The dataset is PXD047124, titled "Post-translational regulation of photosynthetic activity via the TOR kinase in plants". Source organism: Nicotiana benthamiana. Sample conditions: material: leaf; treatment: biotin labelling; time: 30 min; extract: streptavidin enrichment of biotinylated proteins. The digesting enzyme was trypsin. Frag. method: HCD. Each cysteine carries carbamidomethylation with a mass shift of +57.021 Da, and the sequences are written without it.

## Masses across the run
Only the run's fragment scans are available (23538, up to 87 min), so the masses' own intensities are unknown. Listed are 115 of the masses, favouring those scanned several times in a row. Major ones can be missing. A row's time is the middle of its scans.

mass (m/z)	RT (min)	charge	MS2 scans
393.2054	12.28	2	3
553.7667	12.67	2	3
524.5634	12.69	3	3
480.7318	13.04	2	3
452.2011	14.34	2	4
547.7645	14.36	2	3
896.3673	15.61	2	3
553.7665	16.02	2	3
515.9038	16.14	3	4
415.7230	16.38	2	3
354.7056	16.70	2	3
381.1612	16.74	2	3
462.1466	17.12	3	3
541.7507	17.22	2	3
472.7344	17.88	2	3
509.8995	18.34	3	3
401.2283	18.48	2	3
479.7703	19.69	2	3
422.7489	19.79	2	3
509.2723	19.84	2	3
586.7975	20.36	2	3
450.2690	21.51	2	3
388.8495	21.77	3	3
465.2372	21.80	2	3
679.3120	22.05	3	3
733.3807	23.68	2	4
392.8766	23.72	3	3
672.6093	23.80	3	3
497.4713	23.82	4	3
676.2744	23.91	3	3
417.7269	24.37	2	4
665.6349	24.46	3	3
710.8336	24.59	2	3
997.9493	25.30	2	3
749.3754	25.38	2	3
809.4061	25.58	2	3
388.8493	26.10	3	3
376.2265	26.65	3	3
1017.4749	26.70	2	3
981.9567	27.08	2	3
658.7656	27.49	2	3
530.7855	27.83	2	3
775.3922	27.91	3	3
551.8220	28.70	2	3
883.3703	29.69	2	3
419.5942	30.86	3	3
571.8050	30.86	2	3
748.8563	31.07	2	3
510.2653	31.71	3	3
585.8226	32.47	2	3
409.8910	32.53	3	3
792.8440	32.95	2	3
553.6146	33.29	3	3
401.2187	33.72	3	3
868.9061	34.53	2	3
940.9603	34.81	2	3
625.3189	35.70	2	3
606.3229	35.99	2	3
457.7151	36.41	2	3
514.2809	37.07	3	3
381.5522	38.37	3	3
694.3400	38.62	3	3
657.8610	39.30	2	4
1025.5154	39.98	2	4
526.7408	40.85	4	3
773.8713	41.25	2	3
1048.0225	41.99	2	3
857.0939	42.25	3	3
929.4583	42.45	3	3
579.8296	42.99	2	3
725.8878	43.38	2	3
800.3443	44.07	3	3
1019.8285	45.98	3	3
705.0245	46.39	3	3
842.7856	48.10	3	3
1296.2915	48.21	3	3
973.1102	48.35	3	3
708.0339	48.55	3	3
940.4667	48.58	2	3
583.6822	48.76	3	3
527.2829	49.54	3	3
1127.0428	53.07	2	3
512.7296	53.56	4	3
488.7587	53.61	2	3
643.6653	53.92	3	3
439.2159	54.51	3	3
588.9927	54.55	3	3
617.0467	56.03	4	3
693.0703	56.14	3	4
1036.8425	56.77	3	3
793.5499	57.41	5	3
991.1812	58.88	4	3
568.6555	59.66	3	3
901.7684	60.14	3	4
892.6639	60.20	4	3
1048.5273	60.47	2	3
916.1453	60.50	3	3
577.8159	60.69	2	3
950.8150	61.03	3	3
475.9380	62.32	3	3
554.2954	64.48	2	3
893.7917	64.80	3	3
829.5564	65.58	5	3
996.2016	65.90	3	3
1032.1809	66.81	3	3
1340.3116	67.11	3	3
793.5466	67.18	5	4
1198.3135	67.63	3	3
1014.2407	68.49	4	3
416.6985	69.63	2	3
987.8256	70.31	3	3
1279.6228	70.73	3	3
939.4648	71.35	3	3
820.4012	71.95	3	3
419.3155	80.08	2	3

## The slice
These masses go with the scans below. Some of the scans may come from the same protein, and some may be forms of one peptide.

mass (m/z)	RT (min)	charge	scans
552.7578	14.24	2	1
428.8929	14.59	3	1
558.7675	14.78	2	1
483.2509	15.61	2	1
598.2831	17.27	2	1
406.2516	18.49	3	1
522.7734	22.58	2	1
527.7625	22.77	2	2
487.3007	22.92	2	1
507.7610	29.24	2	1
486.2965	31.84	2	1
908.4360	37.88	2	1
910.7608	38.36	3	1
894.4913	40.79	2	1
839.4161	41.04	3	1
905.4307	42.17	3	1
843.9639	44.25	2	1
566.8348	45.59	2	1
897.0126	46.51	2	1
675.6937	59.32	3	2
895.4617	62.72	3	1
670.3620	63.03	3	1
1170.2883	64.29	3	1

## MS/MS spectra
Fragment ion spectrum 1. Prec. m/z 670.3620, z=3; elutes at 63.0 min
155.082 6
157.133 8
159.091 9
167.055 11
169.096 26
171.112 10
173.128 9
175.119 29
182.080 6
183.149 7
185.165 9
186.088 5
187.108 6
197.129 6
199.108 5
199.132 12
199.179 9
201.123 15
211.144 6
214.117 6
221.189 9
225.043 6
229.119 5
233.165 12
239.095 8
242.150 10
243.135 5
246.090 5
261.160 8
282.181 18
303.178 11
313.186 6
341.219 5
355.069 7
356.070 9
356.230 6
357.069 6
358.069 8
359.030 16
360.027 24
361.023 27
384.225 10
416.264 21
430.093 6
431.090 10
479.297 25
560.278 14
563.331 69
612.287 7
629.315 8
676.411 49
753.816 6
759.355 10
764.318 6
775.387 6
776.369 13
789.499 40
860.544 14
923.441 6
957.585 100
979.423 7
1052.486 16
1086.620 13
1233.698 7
Explained peaks: {"internal PA": 169.096, "internal GL": 171.112, "y1": 175.119, "b3": 214.117, "internal LF-CO": 233.165, "internal IQ": 242.150, "internal MN": 246.090, "internal LF": 261.160, "internal PAL": 282.181, "y2": 303.178, "internal AAGL": 313.186, "a5": 356.230, "b5": 384.225, "y3": 416.264, "y8^2": 479.297, "y4": 563.331, "b7-NH3": 612.287, "b7": 629.315, "y5": 676.411, "b8-NH3": 759.355, "b8": 776.369, "y6": 789.499, "y7": 860.544, "b9": 923.441, "y8": 957.585, "b10": 1052.486, "y9": 1086.620, "y10": 1233.698}
First choice: AAAGLMNFFEPALLFIQR
Estimated confidence: 99%
Source protein: Plastidal glycolate/glycerate translocator 1, chloroplastic (LOC104243228, A0A1U7XXI7, Nicotiana sylvestris)

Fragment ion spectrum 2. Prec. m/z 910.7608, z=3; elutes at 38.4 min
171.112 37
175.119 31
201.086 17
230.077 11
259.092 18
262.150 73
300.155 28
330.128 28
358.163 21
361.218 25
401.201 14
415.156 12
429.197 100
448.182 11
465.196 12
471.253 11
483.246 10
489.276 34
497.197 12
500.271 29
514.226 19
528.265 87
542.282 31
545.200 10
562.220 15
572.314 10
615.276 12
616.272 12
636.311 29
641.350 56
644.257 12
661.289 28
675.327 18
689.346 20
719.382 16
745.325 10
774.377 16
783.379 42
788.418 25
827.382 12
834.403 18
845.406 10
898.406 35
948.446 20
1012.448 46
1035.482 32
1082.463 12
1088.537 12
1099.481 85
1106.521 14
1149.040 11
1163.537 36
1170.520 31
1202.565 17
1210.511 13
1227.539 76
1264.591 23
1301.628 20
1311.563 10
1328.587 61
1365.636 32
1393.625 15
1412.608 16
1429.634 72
Explained peaks: {"b2": 171.112, "y1": 175.119, "internal AE": 201.086, "internal DN": 230.077, "internal EE": 259.092, "y2": 262.150, "b3": 300.155, "internal AEE": 330.128, "internal EEV": 358.163, "y3": 361.218, "a4": 401.201, "internal GQDN": 415.156, "b4": 429.197, "internal FGQD": 448.182, "y4": 489.276, "a5": 500.271, "b5": 528.265, "y5-CH4SO": 572.314, "y5": 636.311, "b6": 641.350, "y6-CH4SO": 719.382, "y6": 783.379, "b7": 788.418, "y7-CH4SO": 834.403, "y7": 898.406, "y8-CH4SO": 948.446, "y8": 1012.448, "y9-CH4SO": 1035.482, "y9-NH3": 1082.463, "y9": 1099.481, "y10-CH4SO": 1106.521, "y11-CH4SO": 1163.537, "y10": 1170.520, "b11": 1202.565, "y11-NH3": 1210.511, "y11": 1227.539, "y12-CH4SO": 1264.591, "b12": 1301.628, "y12-NH3": 1311.563, "y12": 1328.587, "prec^2": 1365.636, "y13-NH3": 1412.608, "y13": 1429.634}
First choice: VAEEVIFGQDNVTTGASNDFM[+15.9949]QVSR
Estimated confidence: 99%
Source protein: ATP-dependent zinc metalloprotease FTSH, chloroplastic (FTSH, O82150, Nicotiana tabacum)

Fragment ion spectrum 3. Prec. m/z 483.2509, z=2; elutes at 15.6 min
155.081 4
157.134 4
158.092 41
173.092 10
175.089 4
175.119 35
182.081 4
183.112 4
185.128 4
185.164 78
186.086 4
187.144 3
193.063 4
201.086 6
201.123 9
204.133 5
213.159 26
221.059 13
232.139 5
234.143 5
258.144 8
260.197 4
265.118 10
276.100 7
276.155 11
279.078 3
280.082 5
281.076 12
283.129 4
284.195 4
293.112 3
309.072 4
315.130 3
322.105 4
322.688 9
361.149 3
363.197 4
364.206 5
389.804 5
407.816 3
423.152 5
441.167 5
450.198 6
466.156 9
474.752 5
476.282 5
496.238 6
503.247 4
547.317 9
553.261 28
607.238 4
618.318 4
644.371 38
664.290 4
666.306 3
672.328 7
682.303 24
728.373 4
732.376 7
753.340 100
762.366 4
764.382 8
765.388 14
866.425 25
Explained peaks: {"internal LA-CO": 157.134, "internal AE-CO": 173.092, "internal LA": 185.128, "a2": 185.164, "internal AE": 201.086, "b2": 213.159, "y2-H2O": 258.144, "internal YE-CO": 265.118, "y2": 276.155, "b3": 284.195, "internal YE": 293.112, "internal AEGG": 315.130, "y4": 496.238, "y5": 553.261, "y6-H2O": 664.290, "b7-H2O": 672.328, "y6": 682.303, "y7": 753.340, "y8": 866.425}
First choice: VLAEGGYEK
Estimated confidence: 99%
Source protein: GEM-like protein 1 (LOC104233223, A0A1U7XD53, Nicotiana sylvestris)

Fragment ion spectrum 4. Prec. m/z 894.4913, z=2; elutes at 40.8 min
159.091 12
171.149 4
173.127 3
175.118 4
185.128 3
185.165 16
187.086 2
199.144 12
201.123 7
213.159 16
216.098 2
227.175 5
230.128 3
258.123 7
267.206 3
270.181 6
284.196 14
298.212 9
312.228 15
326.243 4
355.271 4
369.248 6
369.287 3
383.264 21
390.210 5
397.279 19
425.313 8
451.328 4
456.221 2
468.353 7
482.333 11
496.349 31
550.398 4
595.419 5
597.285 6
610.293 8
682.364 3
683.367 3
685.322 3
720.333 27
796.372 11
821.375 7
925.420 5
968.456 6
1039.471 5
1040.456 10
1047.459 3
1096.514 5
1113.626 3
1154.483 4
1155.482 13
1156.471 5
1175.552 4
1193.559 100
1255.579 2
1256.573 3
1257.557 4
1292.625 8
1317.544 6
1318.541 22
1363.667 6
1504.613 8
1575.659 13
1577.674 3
Explained peaks: {"a2": 171.149, "internal LA": 185.128, "b2": 199.144, "internal SQ": 216.098, "internal LL": 227.175, "internal LLA": 298.212, "b3": 312.228, "internal VLL": 326.243, "internal VLLA": 397.279, "b4": 425.313, "a5": 468.353, "b5": 496.349, "b6": 595.419, "y11^2": 597.285, "y6": 720.333, "y7": 821.375, "y8": 968.456, "y10": 1096.514, "y11-H2O": 1175.552, "y11": 1193.559, "y12": 1292.625, "y13": 1363.667}
First choice: VVLLAVPGAFTPTCSQK
Estimated confidence: 99%
Source protein: Glutaredoxin-dependent peroxiredoxin (LOC104222102, A0A1U7VYZ2, Nicotiana sylvestris)
Likely interfering peptide: VIAWYDNEWGYSQR (2+, m/z 893.91): y1 175.118, b2 213.159, b3 284.196, y3 390.210, y5 610.293, y6 796.372, y7 925.420, y9 1154.483, y10 1317.544

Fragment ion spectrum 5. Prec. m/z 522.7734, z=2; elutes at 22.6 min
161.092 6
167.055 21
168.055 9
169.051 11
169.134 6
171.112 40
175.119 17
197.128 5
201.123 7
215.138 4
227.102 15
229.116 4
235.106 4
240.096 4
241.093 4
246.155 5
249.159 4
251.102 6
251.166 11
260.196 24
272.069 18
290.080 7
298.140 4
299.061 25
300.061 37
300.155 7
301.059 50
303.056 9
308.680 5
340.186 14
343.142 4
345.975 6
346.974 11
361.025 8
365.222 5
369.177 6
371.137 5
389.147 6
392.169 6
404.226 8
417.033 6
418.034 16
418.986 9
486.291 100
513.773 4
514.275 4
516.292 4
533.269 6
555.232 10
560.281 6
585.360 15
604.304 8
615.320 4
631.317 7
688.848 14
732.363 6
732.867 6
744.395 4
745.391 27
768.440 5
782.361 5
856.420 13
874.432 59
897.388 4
Explained peaks: {"b2": 171.112, "y2": 260.196, "b3": 300.155, "internal PEL": 340.186, "internal VEC-H2O": 371.137, "internal VEC": 389.147, "y4": 486.291, "y5": 585.360, "y6": 745.391, "y7-H2O": 856.420, "y7": 874.432}
First choice: AVECVPELK
Estimated confidence: 99%
Source protein: 60S ribosomal protein L6-like isoform X1 (LOC104222608, A0A1U7WD54, Nicotiana sylvestris)

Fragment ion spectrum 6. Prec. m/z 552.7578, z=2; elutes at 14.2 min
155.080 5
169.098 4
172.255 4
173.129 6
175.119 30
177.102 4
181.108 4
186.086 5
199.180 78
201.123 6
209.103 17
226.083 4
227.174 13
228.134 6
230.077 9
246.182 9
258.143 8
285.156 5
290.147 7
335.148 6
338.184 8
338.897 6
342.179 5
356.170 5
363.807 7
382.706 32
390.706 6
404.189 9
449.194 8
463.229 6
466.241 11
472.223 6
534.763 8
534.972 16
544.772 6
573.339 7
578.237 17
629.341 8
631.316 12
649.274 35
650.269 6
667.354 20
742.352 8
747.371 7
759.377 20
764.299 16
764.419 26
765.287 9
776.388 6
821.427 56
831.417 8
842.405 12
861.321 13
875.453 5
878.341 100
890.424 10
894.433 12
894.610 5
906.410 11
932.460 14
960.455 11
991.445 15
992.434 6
Explained peaks: {"y1": 175.119, "a2": 199.180, "b2": 227.174, "y2": 335.148, "y3": 449.194, "y4": 578.237, "y5": 649.274, "y6": 764.299, "y7-NH3": 861.321, "y7": 878.341, "y8": 991.445}
First choice: LINDAENCR
Estimated confidence: 99%
Source protein: 2-hydroxyacyl-CoA lyase (LOC107825460, A0A1S4D325, Nicotiana tabacum)

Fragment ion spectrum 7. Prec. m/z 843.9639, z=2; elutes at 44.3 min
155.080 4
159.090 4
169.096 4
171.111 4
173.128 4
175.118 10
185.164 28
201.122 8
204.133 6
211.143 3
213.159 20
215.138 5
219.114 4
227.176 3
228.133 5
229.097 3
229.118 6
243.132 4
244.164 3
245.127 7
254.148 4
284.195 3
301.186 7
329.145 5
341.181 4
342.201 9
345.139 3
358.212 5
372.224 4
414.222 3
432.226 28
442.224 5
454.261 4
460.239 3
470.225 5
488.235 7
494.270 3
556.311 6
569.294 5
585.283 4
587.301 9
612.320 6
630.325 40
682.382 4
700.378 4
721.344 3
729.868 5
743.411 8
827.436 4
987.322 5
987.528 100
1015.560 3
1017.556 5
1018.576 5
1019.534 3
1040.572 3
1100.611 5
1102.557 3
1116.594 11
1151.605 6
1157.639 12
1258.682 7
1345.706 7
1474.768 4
Explained peaks: {"internal GI": 171.111, "a2": 185.164, "internal VE-CO": 201.122, "y2": 204.133, "internal IP": 211.143, "b2": 213.159, "internal PM": 229.097, "internal VE": 229.118, "internal PF": 245.127, "b3": 342.201, "internal IPF": 358.212, "y4": 432.226, "y9^2": 494.270, "internal PFLPT": 556.311, "b6-H2O": 569.294, "b6": 587.301, "y6-H2O": 612.320, "y6": 630.325, "b7": 700.378, "y7": 743.411, "y9": 987.528, "y10": 1100.611, "y11": 1157.639, "y12": 1258.682, "y13": 1345.706, "y14": 1474.768}
First choice: LVESTGIPFLPTPMGK
Estimated confidence: 99%
Source protein: 2-hydroxyacyl-CoA lyase (LOC107825460, A0A1S4D325, Nicotiana tabacum)

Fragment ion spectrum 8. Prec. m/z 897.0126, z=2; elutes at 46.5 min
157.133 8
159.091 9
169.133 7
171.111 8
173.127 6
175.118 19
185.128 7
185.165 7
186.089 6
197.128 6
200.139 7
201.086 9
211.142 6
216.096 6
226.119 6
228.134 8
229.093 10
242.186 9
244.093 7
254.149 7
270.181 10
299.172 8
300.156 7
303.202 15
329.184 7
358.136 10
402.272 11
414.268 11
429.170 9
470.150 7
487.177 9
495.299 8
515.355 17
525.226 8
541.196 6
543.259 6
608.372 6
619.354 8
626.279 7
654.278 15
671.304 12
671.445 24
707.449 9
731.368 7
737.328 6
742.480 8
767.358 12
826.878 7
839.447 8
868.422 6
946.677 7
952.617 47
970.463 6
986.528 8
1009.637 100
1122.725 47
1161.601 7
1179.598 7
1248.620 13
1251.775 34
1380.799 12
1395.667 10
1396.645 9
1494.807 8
Explained peaks: {"a2": 157.133, "internal LG": 171.111, "b2": 185.128, "internal AN": 186.089, "internal PL": 211.142, "internal NE-CO": 216.096, "internal AGV": 228.134, "internal NN": 229.093, "internal NE": 244.093, "internal GVL": 270.181, "b3": 299.172, "internal ELG": 300.156, "y3": 303.202, "internal NNE": 358.136, "y4": 402.272, "internal ANNE": 429.170, "internal NNEE": 487.177, "y5": 515.355, "b5-NH3": 525.226, "b6-NH3": 654.278, "b6": 671.304, "y7": 671.445, "y8": 742.480, "b7-NH3": 767.358, "y10": 952.617, "y11": 1009.637, "y12": 1122.725, "b12-H2O": 1161.601, "b12": 1179.598, "y13": 1251.775, "y14": 1380.799}
First choice: IANNEELGPLAGVLVGVK
Estimated confidence: 99%
Source protein: Glutamyl-tRNA(Gln) amidotransferase subunit A, chloroplastic/mitochondrial (LOC104246811, A0A1U7YQ78, Nicotiana sylvestris)

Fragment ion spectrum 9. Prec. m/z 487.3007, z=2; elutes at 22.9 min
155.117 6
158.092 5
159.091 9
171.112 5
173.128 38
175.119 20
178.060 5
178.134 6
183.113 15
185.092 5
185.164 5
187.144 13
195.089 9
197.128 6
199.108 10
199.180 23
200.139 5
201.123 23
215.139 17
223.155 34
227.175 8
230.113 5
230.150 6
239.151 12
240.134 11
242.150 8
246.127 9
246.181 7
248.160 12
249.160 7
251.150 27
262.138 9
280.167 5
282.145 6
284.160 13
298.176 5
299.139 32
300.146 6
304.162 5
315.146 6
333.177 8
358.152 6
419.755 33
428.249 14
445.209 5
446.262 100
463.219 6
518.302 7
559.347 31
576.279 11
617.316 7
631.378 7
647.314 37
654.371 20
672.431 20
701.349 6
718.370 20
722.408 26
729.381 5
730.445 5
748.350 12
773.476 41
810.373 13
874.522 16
Explained peaks: {"a2": 173.128, "b2-H2O": 183.113, "b2": 201.123, "y2-H2O": 230.150, "y2": 248.160, "b3-H2O": 284.160, "y4-H2O": 428.249, "y4": 446.262, "y5": 559.347, "y6": 672.431, "y7": 773.476, "y8": 874.522}
First choice: VTTLIPTTK
Estimated confidence: 99%
Source protein: asparagine--tRNA ligase (LOC104239365, A0A1U7XZ96, Nicotiana sylvestris)

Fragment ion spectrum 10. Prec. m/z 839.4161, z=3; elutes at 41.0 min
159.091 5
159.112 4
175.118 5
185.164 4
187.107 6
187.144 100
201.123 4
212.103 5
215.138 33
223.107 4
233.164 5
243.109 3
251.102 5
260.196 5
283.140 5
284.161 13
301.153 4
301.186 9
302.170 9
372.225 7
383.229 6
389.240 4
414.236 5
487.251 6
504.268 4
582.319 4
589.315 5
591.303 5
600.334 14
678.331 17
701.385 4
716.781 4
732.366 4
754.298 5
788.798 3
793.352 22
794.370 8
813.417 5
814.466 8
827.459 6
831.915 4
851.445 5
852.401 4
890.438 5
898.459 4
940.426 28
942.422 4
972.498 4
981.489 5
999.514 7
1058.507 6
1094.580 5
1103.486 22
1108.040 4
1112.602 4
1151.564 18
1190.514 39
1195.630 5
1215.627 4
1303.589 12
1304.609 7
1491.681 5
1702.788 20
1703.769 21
Explained peaks: {"internal SV-CO": 159.112, "internal SV": 187.107, "a2": 187.144, "internal IS": 201.123, "internal PN": 212.103, "b2": 215.138, "internal SY-CO": 223.107, "internal SY": 251.102, "y2": 260.196, "b3-H2O": 284.161, "internal GDK": 301.153, "b3": 302.170, "b4-H2O": 383.229, "y3": 389.240, "internal GDKL": 414.236, "y4": 504.268, "y5": 591.303, "y6": 678.331, "b7": 701.385, "y7": 793.352, "y14-H2O^2": 794.370, "b8": 814.466, "y8": 940.426, "y17^2": 972.498, "y19^2": 1058.507, "b11-H2O": 1094.580, "y9": 1103.486, "y20^2": 1108.040, "b11": 1112.602, "y21^2": 1151.564, "y10": 1190.514, "b12-H2O": 1195.630, "y11": 1303.589, "y13": 1491.681, "y15": 1702.788}
First choice: TISVGDKLPNSTLSYFDSSDELK
Estimated confidence: 99%
Source protein: Glutaredoxin-dependent peroxiredoxin (LOC104222102, A0A1U7VYZ2, Nicotiana sylvestris)

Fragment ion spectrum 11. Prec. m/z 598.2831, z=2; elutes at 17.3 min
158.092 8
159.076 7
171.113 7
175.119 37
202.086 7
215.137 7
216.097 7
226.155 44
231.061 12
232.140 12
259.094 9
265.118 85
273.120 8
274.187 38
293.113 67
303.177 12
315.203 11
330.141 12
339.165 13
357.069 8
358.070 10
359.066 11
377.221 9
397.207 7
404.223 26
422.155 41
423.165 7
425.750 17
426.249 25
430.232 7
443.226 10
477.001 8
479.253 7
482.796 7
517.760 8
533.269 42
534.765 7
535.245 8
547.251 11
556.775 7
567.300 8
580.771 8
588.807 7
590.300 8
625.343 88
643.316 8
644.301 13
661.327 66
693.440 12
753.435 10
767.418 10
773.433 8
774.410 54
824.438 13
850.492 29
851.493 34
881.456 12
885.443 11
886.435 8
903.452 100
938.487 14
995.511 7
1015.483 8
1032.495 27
Explained peaks: {"y1-NH3": 158.092, "y1": 175.119, "y2": 232.140, "internal EE": 259.094, "a2": 265.118, "b2": 293.113, "y3": 303.177, "y4": 404.223, "b3": 422.155, "y8-H2O^2": 443.226, "y5": 533.269, "y6-H2O": 643.316, "y6-NH3": 644.301, "y6": 661.327, "y7": 774.410, "y8-H2O": 885.443, "y8": 903.452, "y9": 1032.495}
First choice: YEELQQ[+0.9840]TAGR
Estimated confidence: 99%
Source protein: Keratin, type II cytoskeletal 5 (KRT5, P13647, Homo sapiens) (or a close relative), a common contaminant

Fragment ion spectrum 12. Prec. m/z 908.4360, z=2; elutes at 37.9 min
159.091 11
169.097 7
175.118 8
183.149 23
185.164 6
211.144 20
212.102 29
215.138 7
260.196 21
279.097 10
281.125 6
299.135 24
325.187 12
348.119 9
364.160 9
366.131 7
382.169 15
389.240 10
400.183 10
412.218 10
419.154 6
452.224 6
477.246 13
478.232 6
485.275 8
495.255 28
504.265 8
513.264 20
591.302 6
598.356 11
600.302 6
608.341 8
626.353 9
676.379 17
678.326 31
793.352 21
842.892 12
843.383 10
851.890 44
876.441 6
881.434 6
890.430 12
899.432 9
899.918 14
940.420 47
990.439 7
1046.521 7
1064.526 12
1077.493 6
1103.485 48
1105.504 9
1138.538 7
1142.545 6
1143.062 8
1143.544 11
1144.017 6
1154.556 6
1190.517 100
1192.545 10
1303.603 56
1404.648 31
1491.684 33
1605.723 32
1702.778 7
Against scan 10, this peptide measures about 700.37 Da lighter. Shared peaks include scan 10's y6, y7, y8, y9, y10, y11, y13 and y15.
Explained peaks: {"a2": 183.149, "b2": 211.144, "internal PN": 212.102, "internal TL": 215.138, "y2": 260.196, "internal PNS-H2O": 281.125, "internal PNS": 299.135, "b3": 325.187, "y3": 389.240, "internal PNST": 400.183, "b4": 412.218, "b5-H2O": 495.255, "y4": 504.265, "b5": 513.264, "y5": 591.302, "a6": 598.356, "b6-H2O": 608.341, "b6": 626.353, "y6": 678.326, "y7": 793.352, "y15-H2O^2": 842.892, "y15-NH3^2": 843.383, "y15^2": 851.890, "b8": 876.441, "prec-H2O^2": 899.432, "prec-NH3^2": 899.918, "y8": 940.420, "y9": 1103.485, "b10": 1138.538, "y10": 1190.517, "y11": 1303.603, "y12": 1404.648, "y13": 1491.684, "y14": 1605.723, "y15": 1702.778}
First choice: LPNSTLSYFDSSDELK
Estimated confidence: 99%
Source protein: Glutaredoxin-dependent peroxiredoxin (LOC104222102, A0A1U7VYZ2, Nicotiana sylvestris)

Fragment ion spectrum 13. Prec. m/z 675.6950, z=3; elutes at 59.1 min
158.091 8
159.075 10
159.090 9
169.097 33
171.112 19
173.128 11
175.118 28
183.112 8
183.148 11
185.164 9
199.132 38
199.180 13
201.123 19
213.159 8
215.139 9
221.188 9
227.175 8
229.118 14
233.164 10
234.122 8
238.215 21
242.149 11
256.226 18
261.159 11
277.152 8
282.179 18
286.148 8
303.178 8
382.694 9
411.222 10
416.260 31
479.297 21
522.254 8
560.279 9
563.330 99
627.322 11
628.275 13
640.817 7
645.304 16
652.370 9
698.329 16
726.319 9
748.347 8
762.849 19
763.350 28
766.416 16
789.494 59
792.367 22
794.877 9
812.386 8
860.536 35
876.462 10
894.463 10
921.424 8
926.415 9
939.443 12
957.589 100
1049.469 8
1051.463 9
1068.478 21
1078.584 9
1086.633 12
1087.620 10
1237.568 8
Relative to scan 1, the neutral mass is about 16.00 Da heavier. Recurring here: that scan's y2, y3, y4, y6, y7, y8, y8^2 and y9. Moved by the same mass: scan 1's b7 to 645.304, b8 to 792.367, b9 to 939.443, b10 to 1068.478.
Explained peaks: {"y1-NH3": 158.091, "internal PA": 169.097, "internal GL": 171.112, "y1": 175.118, "internal LL-CO": 199.180, "internal LL": 227.175, "internal LF-CO": 233.164, "internal IQ": 242.149, "internal LF": 261.159, "internal PAL": 282.179, "y2-NH3": 286.148, "y2": 303.178, "internal EPAL": 411.222, "y3": 416.260, "y8^2": 479.297, "y4": 563.330, "b7-NH3": 628.275, "b7": 645.304, "y6": 789.494, "b8": 792.367, "y7": 860.536, "b9-H2O": 921.424, "b9": 939.443, "y8": 957.589, "b10-NH3": 1051.463, "b10": 1068.478, "y9": 1086.633}
First choice: AAAGLM[+15.9949]NFFEPALLFIQR
Estimated confidence: 99%
Source protein: Plastidal glycolate/glycerate translocator 1, chloroplastic (LOC104243228, A0A1U7XXI7, Nicotiana sylvestris)

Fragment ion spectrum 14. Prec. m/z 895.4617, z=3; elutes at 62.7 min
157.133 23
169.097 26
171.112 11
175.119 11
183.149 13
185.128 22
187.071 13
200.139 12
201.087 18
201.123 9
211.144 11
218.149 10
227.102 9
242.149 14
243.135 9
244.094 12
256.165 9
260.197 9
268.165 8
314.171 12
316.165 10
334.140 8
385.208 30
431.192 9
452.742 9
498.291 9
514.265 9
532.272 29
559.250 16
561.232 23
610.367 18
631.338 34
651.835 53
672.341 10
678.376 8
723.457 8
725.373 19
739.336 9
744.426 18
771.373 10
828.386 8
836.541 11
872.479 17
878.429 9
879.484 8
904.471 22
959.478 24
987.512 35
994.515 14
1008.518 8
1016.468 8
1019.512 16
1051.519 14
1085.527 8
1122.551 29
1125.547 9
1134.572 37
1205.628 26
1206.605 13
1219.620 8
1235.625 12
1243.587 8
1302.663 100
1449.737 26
Explained peaks: {"a2": 157.133, "internal PA": 169.097, "b2": 185.128, "internal AD": 187.071, "y2-H2O": 200.139, "internal AE": 201.087, "y2-NH3": 201.123, "y2": 218.149, "internal IQ": 242.149, "internal EI": 243.135, "internal DQ": 244.094, "b3": 256.165, "internal IAE": 314.171, "internal FPA": 316.165, "internal FAD": 334.140, "b4": 385.208, "internal PAFD": 431.192, "b5": 498.291, "y5-H2O": 514.265, "y5": 532.272, "internal PAFDQ": 559.250, "y6": 631.338, "y12^2": 651.835, "y13^2": 725.373, "y7": 744.426, "y8": 872.479, "b9": 959.478, "y9": 987.512, "y19-NH3^2": 1085.527, "b10": 1122.551, "y10": 1134.572, "y11": 1205.628, "y21-NH3^2": 1206.605, "b11": 1235.625, "y12": 1302.663, "y13": 1449.737}
First choice: AIAEIQFADYIFPAFDQIVNEAAK
Estimated confidence: 99%
Source protein: 3-methyl-2-oxobutanoate dehydrogenase (2-methylpropanoyl-transferring) (LOC104243639, A0A1U7Y5C4, Nicotiana sylvestris)

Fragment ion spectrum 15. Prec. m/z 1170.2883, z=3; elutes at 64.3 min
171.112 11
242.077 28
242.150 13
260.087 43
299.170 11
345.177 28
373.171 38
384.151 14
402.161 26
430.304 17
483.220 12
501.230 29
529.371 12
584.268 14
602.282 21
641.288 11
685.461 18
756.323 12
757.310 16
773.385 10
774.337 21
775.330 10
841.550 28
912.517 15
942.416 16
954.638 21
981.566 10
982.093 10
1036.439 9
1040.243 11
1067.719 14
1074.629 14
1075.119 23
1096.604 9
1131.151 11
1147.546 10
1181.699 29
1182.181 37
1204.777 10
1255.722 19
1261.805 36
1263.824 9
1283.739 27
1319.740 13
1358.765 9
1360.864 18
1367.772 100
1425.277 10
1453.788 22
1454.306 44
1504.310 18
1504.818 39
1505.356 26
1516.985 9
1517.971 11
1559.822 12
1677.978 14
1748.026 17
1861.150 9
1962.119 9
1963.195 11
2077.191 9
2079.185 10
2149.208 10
Explained peaks: {"internal GL": 171.112, "b3-H2O": 242.077, "internal LQ": 242.150, "b3": 260.087, "internal GLQ": 299.170, "a4": 345.177, "b4": 373.171, "internal QTGD": 402.161, "y4": 430.304, "b5-H2O": 483.220, "b5": 501.230, "y5": 529.371, "b6-H2O": 584.268, "b6": 602.282, "b7-H2O": 641.288, "y7": 685.461, "b8-H2O": 756.323, "b8-NH3": 757.310, "b8": 774.337, "y9": 841.550, "b10": 942.416, "y10": 954.638, "y20^2": 981.566, "y11": 1067.719, "y22^2": 1074.629, "y23^2": 1131.151, "y24^2": 1181.699, "y12": 1204.777, "y13": 1261.805, "y26^2": 1283.739, "y28-H2O^2": 1358.765, "y14": 1360.864, "y28^2": 1367.772, "y29^2": 1425.277, "y30^2": 1453.788, "y31^2": 1504.310, "y31^2 iso1": 1504.818, "y16": 1516.985, "y32-NH3^2": 1559.822, "y18": 1748.026, "y20": 1962.119, "y21": 2077.191}
First choice: DSGLQTGDPAGFTLADTLACGVVGHIIGVGVVLGLK at M+1
Estimated confidence: 99%
Source protein: Photosystem I reaction center subunit psaK, chloroplastic (LOC104235699, A0A1U7XDS8, Nicotiana sylvestris)

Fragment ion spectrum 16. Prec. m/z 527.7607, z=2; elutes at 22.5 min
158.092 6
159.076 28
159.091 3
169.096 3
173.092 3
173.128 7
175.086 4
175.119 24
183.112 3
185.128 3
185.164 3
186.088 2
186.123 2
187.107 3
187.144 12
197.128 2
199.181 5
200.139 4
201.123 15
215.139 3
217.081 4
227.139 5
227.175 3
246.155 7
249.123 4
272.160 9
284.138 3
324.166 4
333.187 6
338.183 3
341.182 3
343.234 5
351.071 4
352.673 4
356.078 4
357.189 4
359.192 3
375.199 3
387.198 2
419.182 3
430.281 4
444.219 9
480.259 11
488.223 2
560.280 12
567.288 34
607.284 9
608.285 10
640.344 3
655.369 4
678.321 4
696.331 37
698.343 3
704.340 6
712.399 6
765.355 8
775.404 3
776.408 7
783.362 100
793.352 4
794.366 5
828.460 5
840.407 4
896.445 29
Explained peaks: {"y1-NH3": 158.092, "b2": 159.076, "internal LS-CO": 173.128, "y1": 175.119, "internal LS-H2O": 183.112, "internal AL": 185.128, "internal LS": 201.123, "internal SE": 217.081, "y2": 246.155, "b3": 272.160, "y3": 333.187, "b4-H2O": 341.182, "b4": 359.192, "y4": 480.259, "y5": 567.288, "y6-H2O": 678.321, "y6": 696.331, "y7-H2O": 765.355, "y7": 783.362, "y8": 896.445}
First choice: SALSESFSAR
Estimated confidence: 99%
Source protein: 2-hydroxyacyl-CoA lyase (LOC107825460, A0A1S4D325, Nicotiana tabacum)

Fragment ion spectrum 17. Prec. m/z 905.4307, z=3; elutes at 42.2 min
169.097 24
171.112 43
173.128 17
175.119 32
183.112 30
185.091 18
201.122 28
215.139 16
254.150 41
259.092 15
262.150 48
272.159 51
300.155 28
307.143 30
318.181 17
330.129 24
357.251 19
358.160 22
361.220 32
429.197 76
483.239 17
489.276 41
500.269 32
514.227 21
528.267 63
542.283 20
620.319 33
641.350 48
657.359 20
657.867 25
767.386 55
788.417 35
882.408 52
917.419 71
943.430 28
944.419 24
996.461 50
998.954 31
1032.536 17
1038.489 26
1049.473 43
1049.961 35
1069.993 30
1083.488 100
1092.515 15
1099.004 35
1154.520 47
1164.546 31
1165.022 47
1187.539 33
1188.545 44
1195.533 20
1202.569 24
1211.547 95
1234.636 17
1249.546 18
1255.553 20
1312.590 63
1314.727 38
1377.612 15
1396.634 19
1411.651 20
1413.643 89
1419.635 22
Relative to scan 2, the neutral mass is about 15.99 Da lighter. Recurring here: that scan's b5, b6, b7, b11, y1, y2, y3 and y4. Moved by the same mass: scan 2's y5 to 620.319, y6 to 767.386, y7 to 882.408, y8 to 996.461, y9 to 1083.488.
Explained peaks: {"b2": 171.112, "internal VT-CO": 173.128, "y1": 175.119, "internal VT-H2O": 183.112, "internal VT": 201.122, "internal EE": 259.092, "y2": 262.150, "a3": 272.159, "b3": 300.155, "internal IFG": 318.181, "internal AEE": 330.129, "internal EEV": 358.160, "y3": 361.220, "b4": 429.197, "y4": 489.276, "a5": 500.269, "b5": 528.267, "y5": 620.319, "b6": 641.350, "y6": 767.386, "b7": 788.417, "y7": 882.408, "y8": 996.461, "y9": 1083.488, "y10": 1154.520, "b11": 1202.569, "y11": 1211.547, "y12": 1312.590, "y13": 1413.643}
First choice: VAEEVIFGQDNVTTGASNDFMQVSR
Estimated confidence: 99%
Source protein: ATP-dependent zinc metalloprotease FTSH, chloroplastic (FTSH, O82150, Nicotiana tabacum)

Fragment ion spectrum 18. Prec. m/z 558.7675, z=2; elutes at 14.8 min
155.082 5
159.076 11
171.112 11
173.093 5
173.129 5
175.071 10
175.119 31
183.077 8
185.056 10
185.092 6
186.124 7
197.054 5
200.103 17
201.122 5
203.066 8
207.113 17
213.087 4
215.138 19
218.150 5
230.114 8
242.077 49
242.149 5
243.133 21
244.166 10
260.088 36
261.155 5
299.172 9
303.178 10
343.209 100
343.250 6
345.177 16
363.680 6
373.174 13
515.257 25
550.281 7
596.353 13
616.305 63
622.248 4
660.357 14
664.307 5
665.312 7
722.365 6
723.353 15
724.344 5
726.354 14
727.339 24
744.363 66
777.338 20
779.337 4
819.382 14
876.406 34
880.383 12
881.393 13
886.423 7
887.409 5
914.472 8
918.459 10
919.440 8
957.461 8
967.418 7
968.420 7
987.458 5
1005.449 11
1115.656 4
Explained peaks: {"internal TG": 159.076, "internal GL": 171.112, "a2": 175.071, "y1": 175.119, "b2-H2O": 185.056, "internal DP-CO": 185.092, "b2": 203.066, "internal DP": 213.087, "internal QT": 230.114, "b3-H2O": 242.077, "internal LQ": 242.149, "b3": 260.088, "internal GLQ": 299.172, "y3": 343.209, "a4": 345.177, "y7-H2O^2": 363.680, "b4": 373.174, "y5": 515.257, "y6": 616.305, "y7-H2O": 726.354, "y7-NH3": 727.339, "y7": 744.363, "y9": 914.472}
First choice: DSGLQTGDPAR
Estimated confidence: 99%
Source protein: a variant or close relative of Photosystem I reaction center subunit psaK, chloroplastic (LOC104235699, A0A1U7XDS8, Nicotiana sylvestris)

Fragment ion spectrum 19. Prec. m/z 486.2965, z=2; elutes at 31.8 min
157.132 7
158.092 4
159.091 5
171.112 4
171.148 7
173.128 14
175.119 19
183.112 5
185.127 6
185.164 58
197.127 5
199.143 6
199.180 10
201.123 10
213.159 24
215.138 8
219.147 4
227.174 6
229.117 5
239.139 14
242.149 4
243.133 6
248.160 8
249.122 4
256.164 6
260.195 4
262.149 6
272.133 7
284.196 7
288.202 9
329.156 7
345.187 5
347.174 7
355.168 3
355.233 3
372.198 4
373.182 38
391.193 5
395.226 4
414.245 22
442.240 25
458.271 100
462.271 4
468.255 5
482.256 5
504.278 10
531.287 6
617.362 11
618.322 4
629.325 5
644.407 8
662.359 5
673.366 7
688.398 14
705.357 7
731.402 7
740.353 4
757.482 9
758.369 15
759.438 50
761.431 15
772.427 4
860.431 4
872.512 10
Explained peaks: {"y1-NH3": 158.092, "y1": 175.119, "a2": 185.164, "b2": 213.159, "internal LAA": 256.164, "y2": 262.149, "b3": 284.196, "b4": 355.233, "y3-H2O": 373.182, "y3": 391.193, "y4": 504.278, "y5": 617.362, "y6": 688.398, "y7": 759.438, "y8": 872.512}
First choice: VLAALLESR
Estimated confidence: 99%
Source protein: Lon protease homolog, mitochondrial (LOC104228685, A0A1U7WZ54, Nicotiana sylvestris)
Likely interfering peptide: LVEFSFTK (2+, m/z 485.77): y2 248.160, y3 395.226, y4 482.256, y5 629.325, y6 758.369

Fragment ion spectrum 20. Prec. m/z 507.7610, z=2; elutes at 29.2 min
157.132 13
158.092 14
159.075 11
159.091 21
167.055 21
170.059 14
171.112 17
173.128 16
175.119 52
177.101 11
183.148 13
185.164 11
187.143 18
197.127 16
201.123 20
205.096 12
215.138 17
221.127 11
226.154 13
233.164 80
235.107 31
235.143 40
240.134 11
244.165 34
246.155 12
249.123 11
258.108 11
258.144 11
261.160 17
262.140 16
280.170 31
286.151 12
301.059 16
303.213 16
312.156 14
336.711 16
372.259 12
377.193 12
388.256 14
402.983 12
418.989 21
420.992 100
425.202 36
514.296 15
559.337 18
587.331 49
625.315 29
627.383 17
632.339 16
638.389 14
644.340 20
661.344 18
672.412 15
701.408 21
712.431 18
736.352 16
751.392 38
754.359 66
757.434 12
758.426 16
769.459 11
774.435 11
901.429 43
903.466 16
Explained peaks: {"a2": 233.164, "b2": 261.160, "y2": 262.140, "y3": 425.202, "y5": 625.315, "y6-H2O": 736.352, "y6": 754.359, "y7": 901.429}
First choice: LFESIYDK
Estimated confidence: 99%
Source protein: Uncharacterized protein LOC104239067 (LOC104239067, A0A1U7XQK5, Nicotiana sylvestris)

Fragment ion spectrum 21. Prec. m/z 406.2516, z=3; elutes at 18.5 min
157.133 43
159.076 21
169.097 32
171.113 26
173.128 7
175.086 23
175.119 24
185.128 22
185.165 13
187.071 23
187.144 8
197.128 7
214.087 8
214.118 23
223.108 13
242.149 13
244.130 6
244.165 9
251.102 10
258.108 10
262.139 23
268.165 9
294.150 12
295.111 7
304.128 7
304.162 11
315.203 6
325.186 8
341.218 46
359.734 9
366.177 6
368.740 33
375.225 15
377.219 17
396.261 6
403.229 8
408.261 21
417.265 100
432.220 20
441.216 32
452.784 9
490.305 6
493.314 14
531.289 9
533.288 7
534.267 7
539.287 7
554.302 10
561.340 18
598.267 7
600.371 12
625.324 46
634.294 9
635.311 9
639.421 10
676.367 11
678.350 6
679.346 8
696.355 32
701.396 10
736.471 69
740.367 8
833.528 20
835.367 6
Explained peaks: {"y3^2": 171.113, "b3": 214.118, "internal AAV": 242.149, "y2": 244.165, "internal VAP": 268.165, "y3": 341.218, "y7^2": 368.740, "internal PAVK": 396.261, "y8^2": 417.265, "y9^2": 452.784, "internal PPAVK": 493.314, "y6": 639.421, "y7": 736.471, "y8": 833.528}
First choice: AAAVAPPAVKPPK
Estimated confidence: 99%
Source protein: 60S ribosomal protein L6-like isoform X1 (LOC104222608, A0A1U7WD54, Nicotiana sylvestris)

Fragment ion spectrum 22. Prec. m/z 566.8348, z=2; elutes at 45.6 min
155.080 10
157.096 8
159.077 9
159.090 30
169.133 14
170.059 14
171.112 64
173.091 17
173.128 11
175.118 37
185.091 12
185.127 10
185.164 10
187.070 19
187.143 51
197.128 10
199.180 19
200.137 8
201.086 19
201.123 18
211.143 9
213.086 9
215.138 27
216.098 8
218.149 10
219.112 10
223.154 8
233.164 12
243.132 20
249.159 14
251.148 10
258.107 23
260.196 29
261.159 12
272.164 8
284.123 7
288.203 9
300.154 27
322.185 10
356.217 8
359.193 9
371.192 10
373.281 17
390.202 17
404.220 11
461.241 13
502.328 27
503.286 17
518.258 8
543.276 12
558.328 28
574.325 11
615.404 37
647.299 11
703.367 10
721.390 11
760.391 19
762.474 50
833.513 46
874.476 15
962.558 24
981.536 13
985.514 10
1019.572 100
Explained peaks: {"a2": 215.138, "b2": 243.132, "internal AGE": 258.107, "y2": 260.196, "internal GEL": 300.154, "b3": 356.217, "internal AGEL": 371.192, "y3": 373.281, "internal EIF": 390.202, "internal EIFA": 461.241, "y4": 502.328, "b4": 503.286, "prec-NH3^2": 558.328, "b5": 574.325, "b7": 760.391, "y9": 1019.572}
First choice: LEIFAGELIK
Estimated confidence: 99%
Source protein: Patatin (LOC104222132, A0A1U7VZ30, Nicotiana sylvestris)

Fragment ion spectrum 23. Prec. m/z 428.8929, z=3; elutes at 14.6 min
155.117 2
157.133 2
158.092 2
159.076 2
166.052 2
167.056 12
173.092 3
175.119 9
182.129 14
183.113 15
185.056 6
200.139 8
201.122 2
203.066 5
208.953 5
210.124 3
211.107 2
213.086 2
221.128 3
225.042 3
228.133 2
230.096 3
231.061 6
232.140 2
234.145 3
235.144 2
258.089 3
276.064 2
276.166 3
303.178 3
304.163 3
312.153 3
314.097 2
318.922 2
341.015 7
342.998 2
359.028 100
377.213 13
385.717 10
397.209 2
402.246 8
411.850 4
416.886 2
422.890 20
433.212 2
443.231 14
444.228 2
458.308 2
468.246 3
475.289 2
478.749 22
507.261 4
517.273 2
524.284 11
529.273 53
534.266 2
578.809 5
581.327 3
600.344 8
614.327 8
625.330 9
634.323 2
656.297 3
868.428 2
Explained peaks: {"y1-NH3": 158.092, "y1": 175.119, "a2": 200.139, "b2-H2O": 210.124, "b2-NH3": 211.107, "b2": 228.133, "y2": 232.140, "y3": 303.178, "b3-NH3": 312.153, "y7^2": 385.717, "y4": 402.246, "prec-H2O^3": 422.890, "b8-H2O^2": 433.212, "y8^2": 443.231, "y9^2": 478.749, "y5": 517.273, "y10^2": 529.273, "y11^2": 578.809, "y6": 614.327, "y8-NH3": 868.428}
First choice: QVTADRPDVAGR
Estimated confidence: 99%
Source protein: a variant or close relative of ATP-dependent zinc metalloprotease FTSH, chloroplastic (FTSH, O82150, Nicotiana tabacum)

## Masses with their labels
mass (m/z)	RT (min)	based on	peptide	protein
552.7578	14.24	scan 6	LINDAENCR	2-hydroxyacyl-CoA lyase (A0A1S4D325)
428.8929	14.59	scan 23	QVTADRPDVAGR	a variant or close relative of FTSH
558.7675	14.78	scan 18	DSGLQTGDPAR	a variant or close relative of Photosystem I reaction center subunit psaK, chloroplastic (A0A1U7XDS8)
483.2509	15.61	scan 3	VLAEGGYEK	GEM-like protein 1 (A0A1U7XD53)
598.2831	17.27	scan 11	YEELQQ[+0.9840]TAGR	KRT5 of Homo sapiens (or a close relative), a contaminant
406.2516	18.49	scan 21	AAAVAPPAVKPPK	60S ribosomal protein L6-like isoform X1 (A0A1U7WD54)
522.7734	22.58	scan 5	AVECVPELK	60S ribosomal protein L6-like isoform X1 (A0A1U7WD54)
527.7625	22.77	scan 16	SALSESFSAR	2-hydroxyacyl-CoA lyase (A0A1S4D325)
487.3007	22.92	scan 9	VTTLIPTTK	asparagine--tRNA ligase (A0A1U7XZ96)
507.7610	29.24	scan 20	LFESIYDK	Uncharacterized protein LOC104239067 (A0A1U7XQK5)
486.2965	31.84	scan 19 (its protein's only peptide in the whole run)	VLAALLESR	Lon protease homolog, mitochondrial (A0A1U7WZ54) (rests on one peptide)
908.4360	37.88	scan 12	LPNSTLSYFDSSDELK	Glutaredoxin-dependent peroxiredoxin (A0A1U7VYZ2)
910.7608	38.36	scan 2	VAEEVIFGQDNVTTGASNDFM[+15.9949]QVSR	FTSH
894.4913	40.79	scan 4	VVLLAVPGAFTPTCSQK	Glutaredoxin-dependent peroxiredoxin (A0A1U7VYZ2)
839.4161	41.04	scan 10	TISVGDKLPNSTLSYFDSSDELK	Glutaredoxin-dependent peroxiredoxin (A0A1U7VYZ2)
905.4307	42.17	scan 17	VAEEVIFGQDNVTTGASNDFMQVSR	FTSH
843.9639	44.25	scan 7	LVESTGIPFLPTPMGK	2-hydroxyacyl-CoA lyase (A0A1S4D325)
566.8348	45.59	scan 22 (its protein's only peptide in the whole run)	LEIFAGELIK	Patatin (A0A1U7VZ30) (rests on one peptide)
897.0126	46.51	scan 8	IANNEELGPLAGVLVGVK	Glutamyl-tRNA(Gln) amidotransferase subunit A, chloroplastic/mitochondrial (A0A1U7YQ78)
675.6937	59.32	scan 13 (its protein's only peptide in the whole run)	AAAGLM[+15.9949]NFFEPALLFIQR	Plastidal glycolate/glycerate translocator 1, chloroplastic (A0A1U7XXI7) (rests on one peptide)
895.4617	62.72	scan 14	AIAEIQFADYIFPAFDQIVNEAAK	3-methyl-2-oxobutanoate dehydrogenase (2-methylpropanoyl-transferring) (A0A1U7Y5C4)
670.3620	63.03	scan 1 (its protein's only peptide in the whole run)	AAAGLMNFFEPALLFIQR	Plastidal glycolate/glycerate translocator 1, chloroplastic (A0A1U7XXI7) (rests on one peptide)
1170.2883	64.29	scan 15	DSGLQTGDPAGFTLADTLACGVVGHIIGVGVVLGLK at M+1	Photosystem I reaction center subunit psaK, chloroplastic (A0A1U7XDS8)

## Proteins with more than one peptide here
- Scans 2, 17 and 23: 2 peptides of ATP-dependent zinc metalloprotease FTSH, chloroplastic (FTSH, O82150, Nicotiana tabacum) or of its close relatives.
- Scans 4, 10 and 12: 3 peptides of Glutaredoxin-dependent peroxiredoxin (LOC104222102, A0A1U7VYZ2, Nicotiana sylvestris). These scans cover residues 68-90 and 103-119 of its 229 residues.
- Scans 5 and 21: 2 peptides of 60S ribosomal protein L6-like isoform X1 (LOC104222608, A0A1U7WD54, Nicotiana sylvestris). These scans cover residues 47-59 and 202-210 of its 230 residues.
- Scans 6, 7 and 16: 3 peptides of 2-hydroxyacyl-CoA lyase (LOC107825460, A0A1S4D325, Nicotiana tabacum). These scans cover residues 185-193, 241-256 and 541-550 of its 574 residues.
- Scans 15 and 18: 2 peptides of Photosystem I reaction center subunit psaK, chloroplastic (LOC104235699, A0A1U7XDS8, Nicotiana sylvestris) or of its close relatives.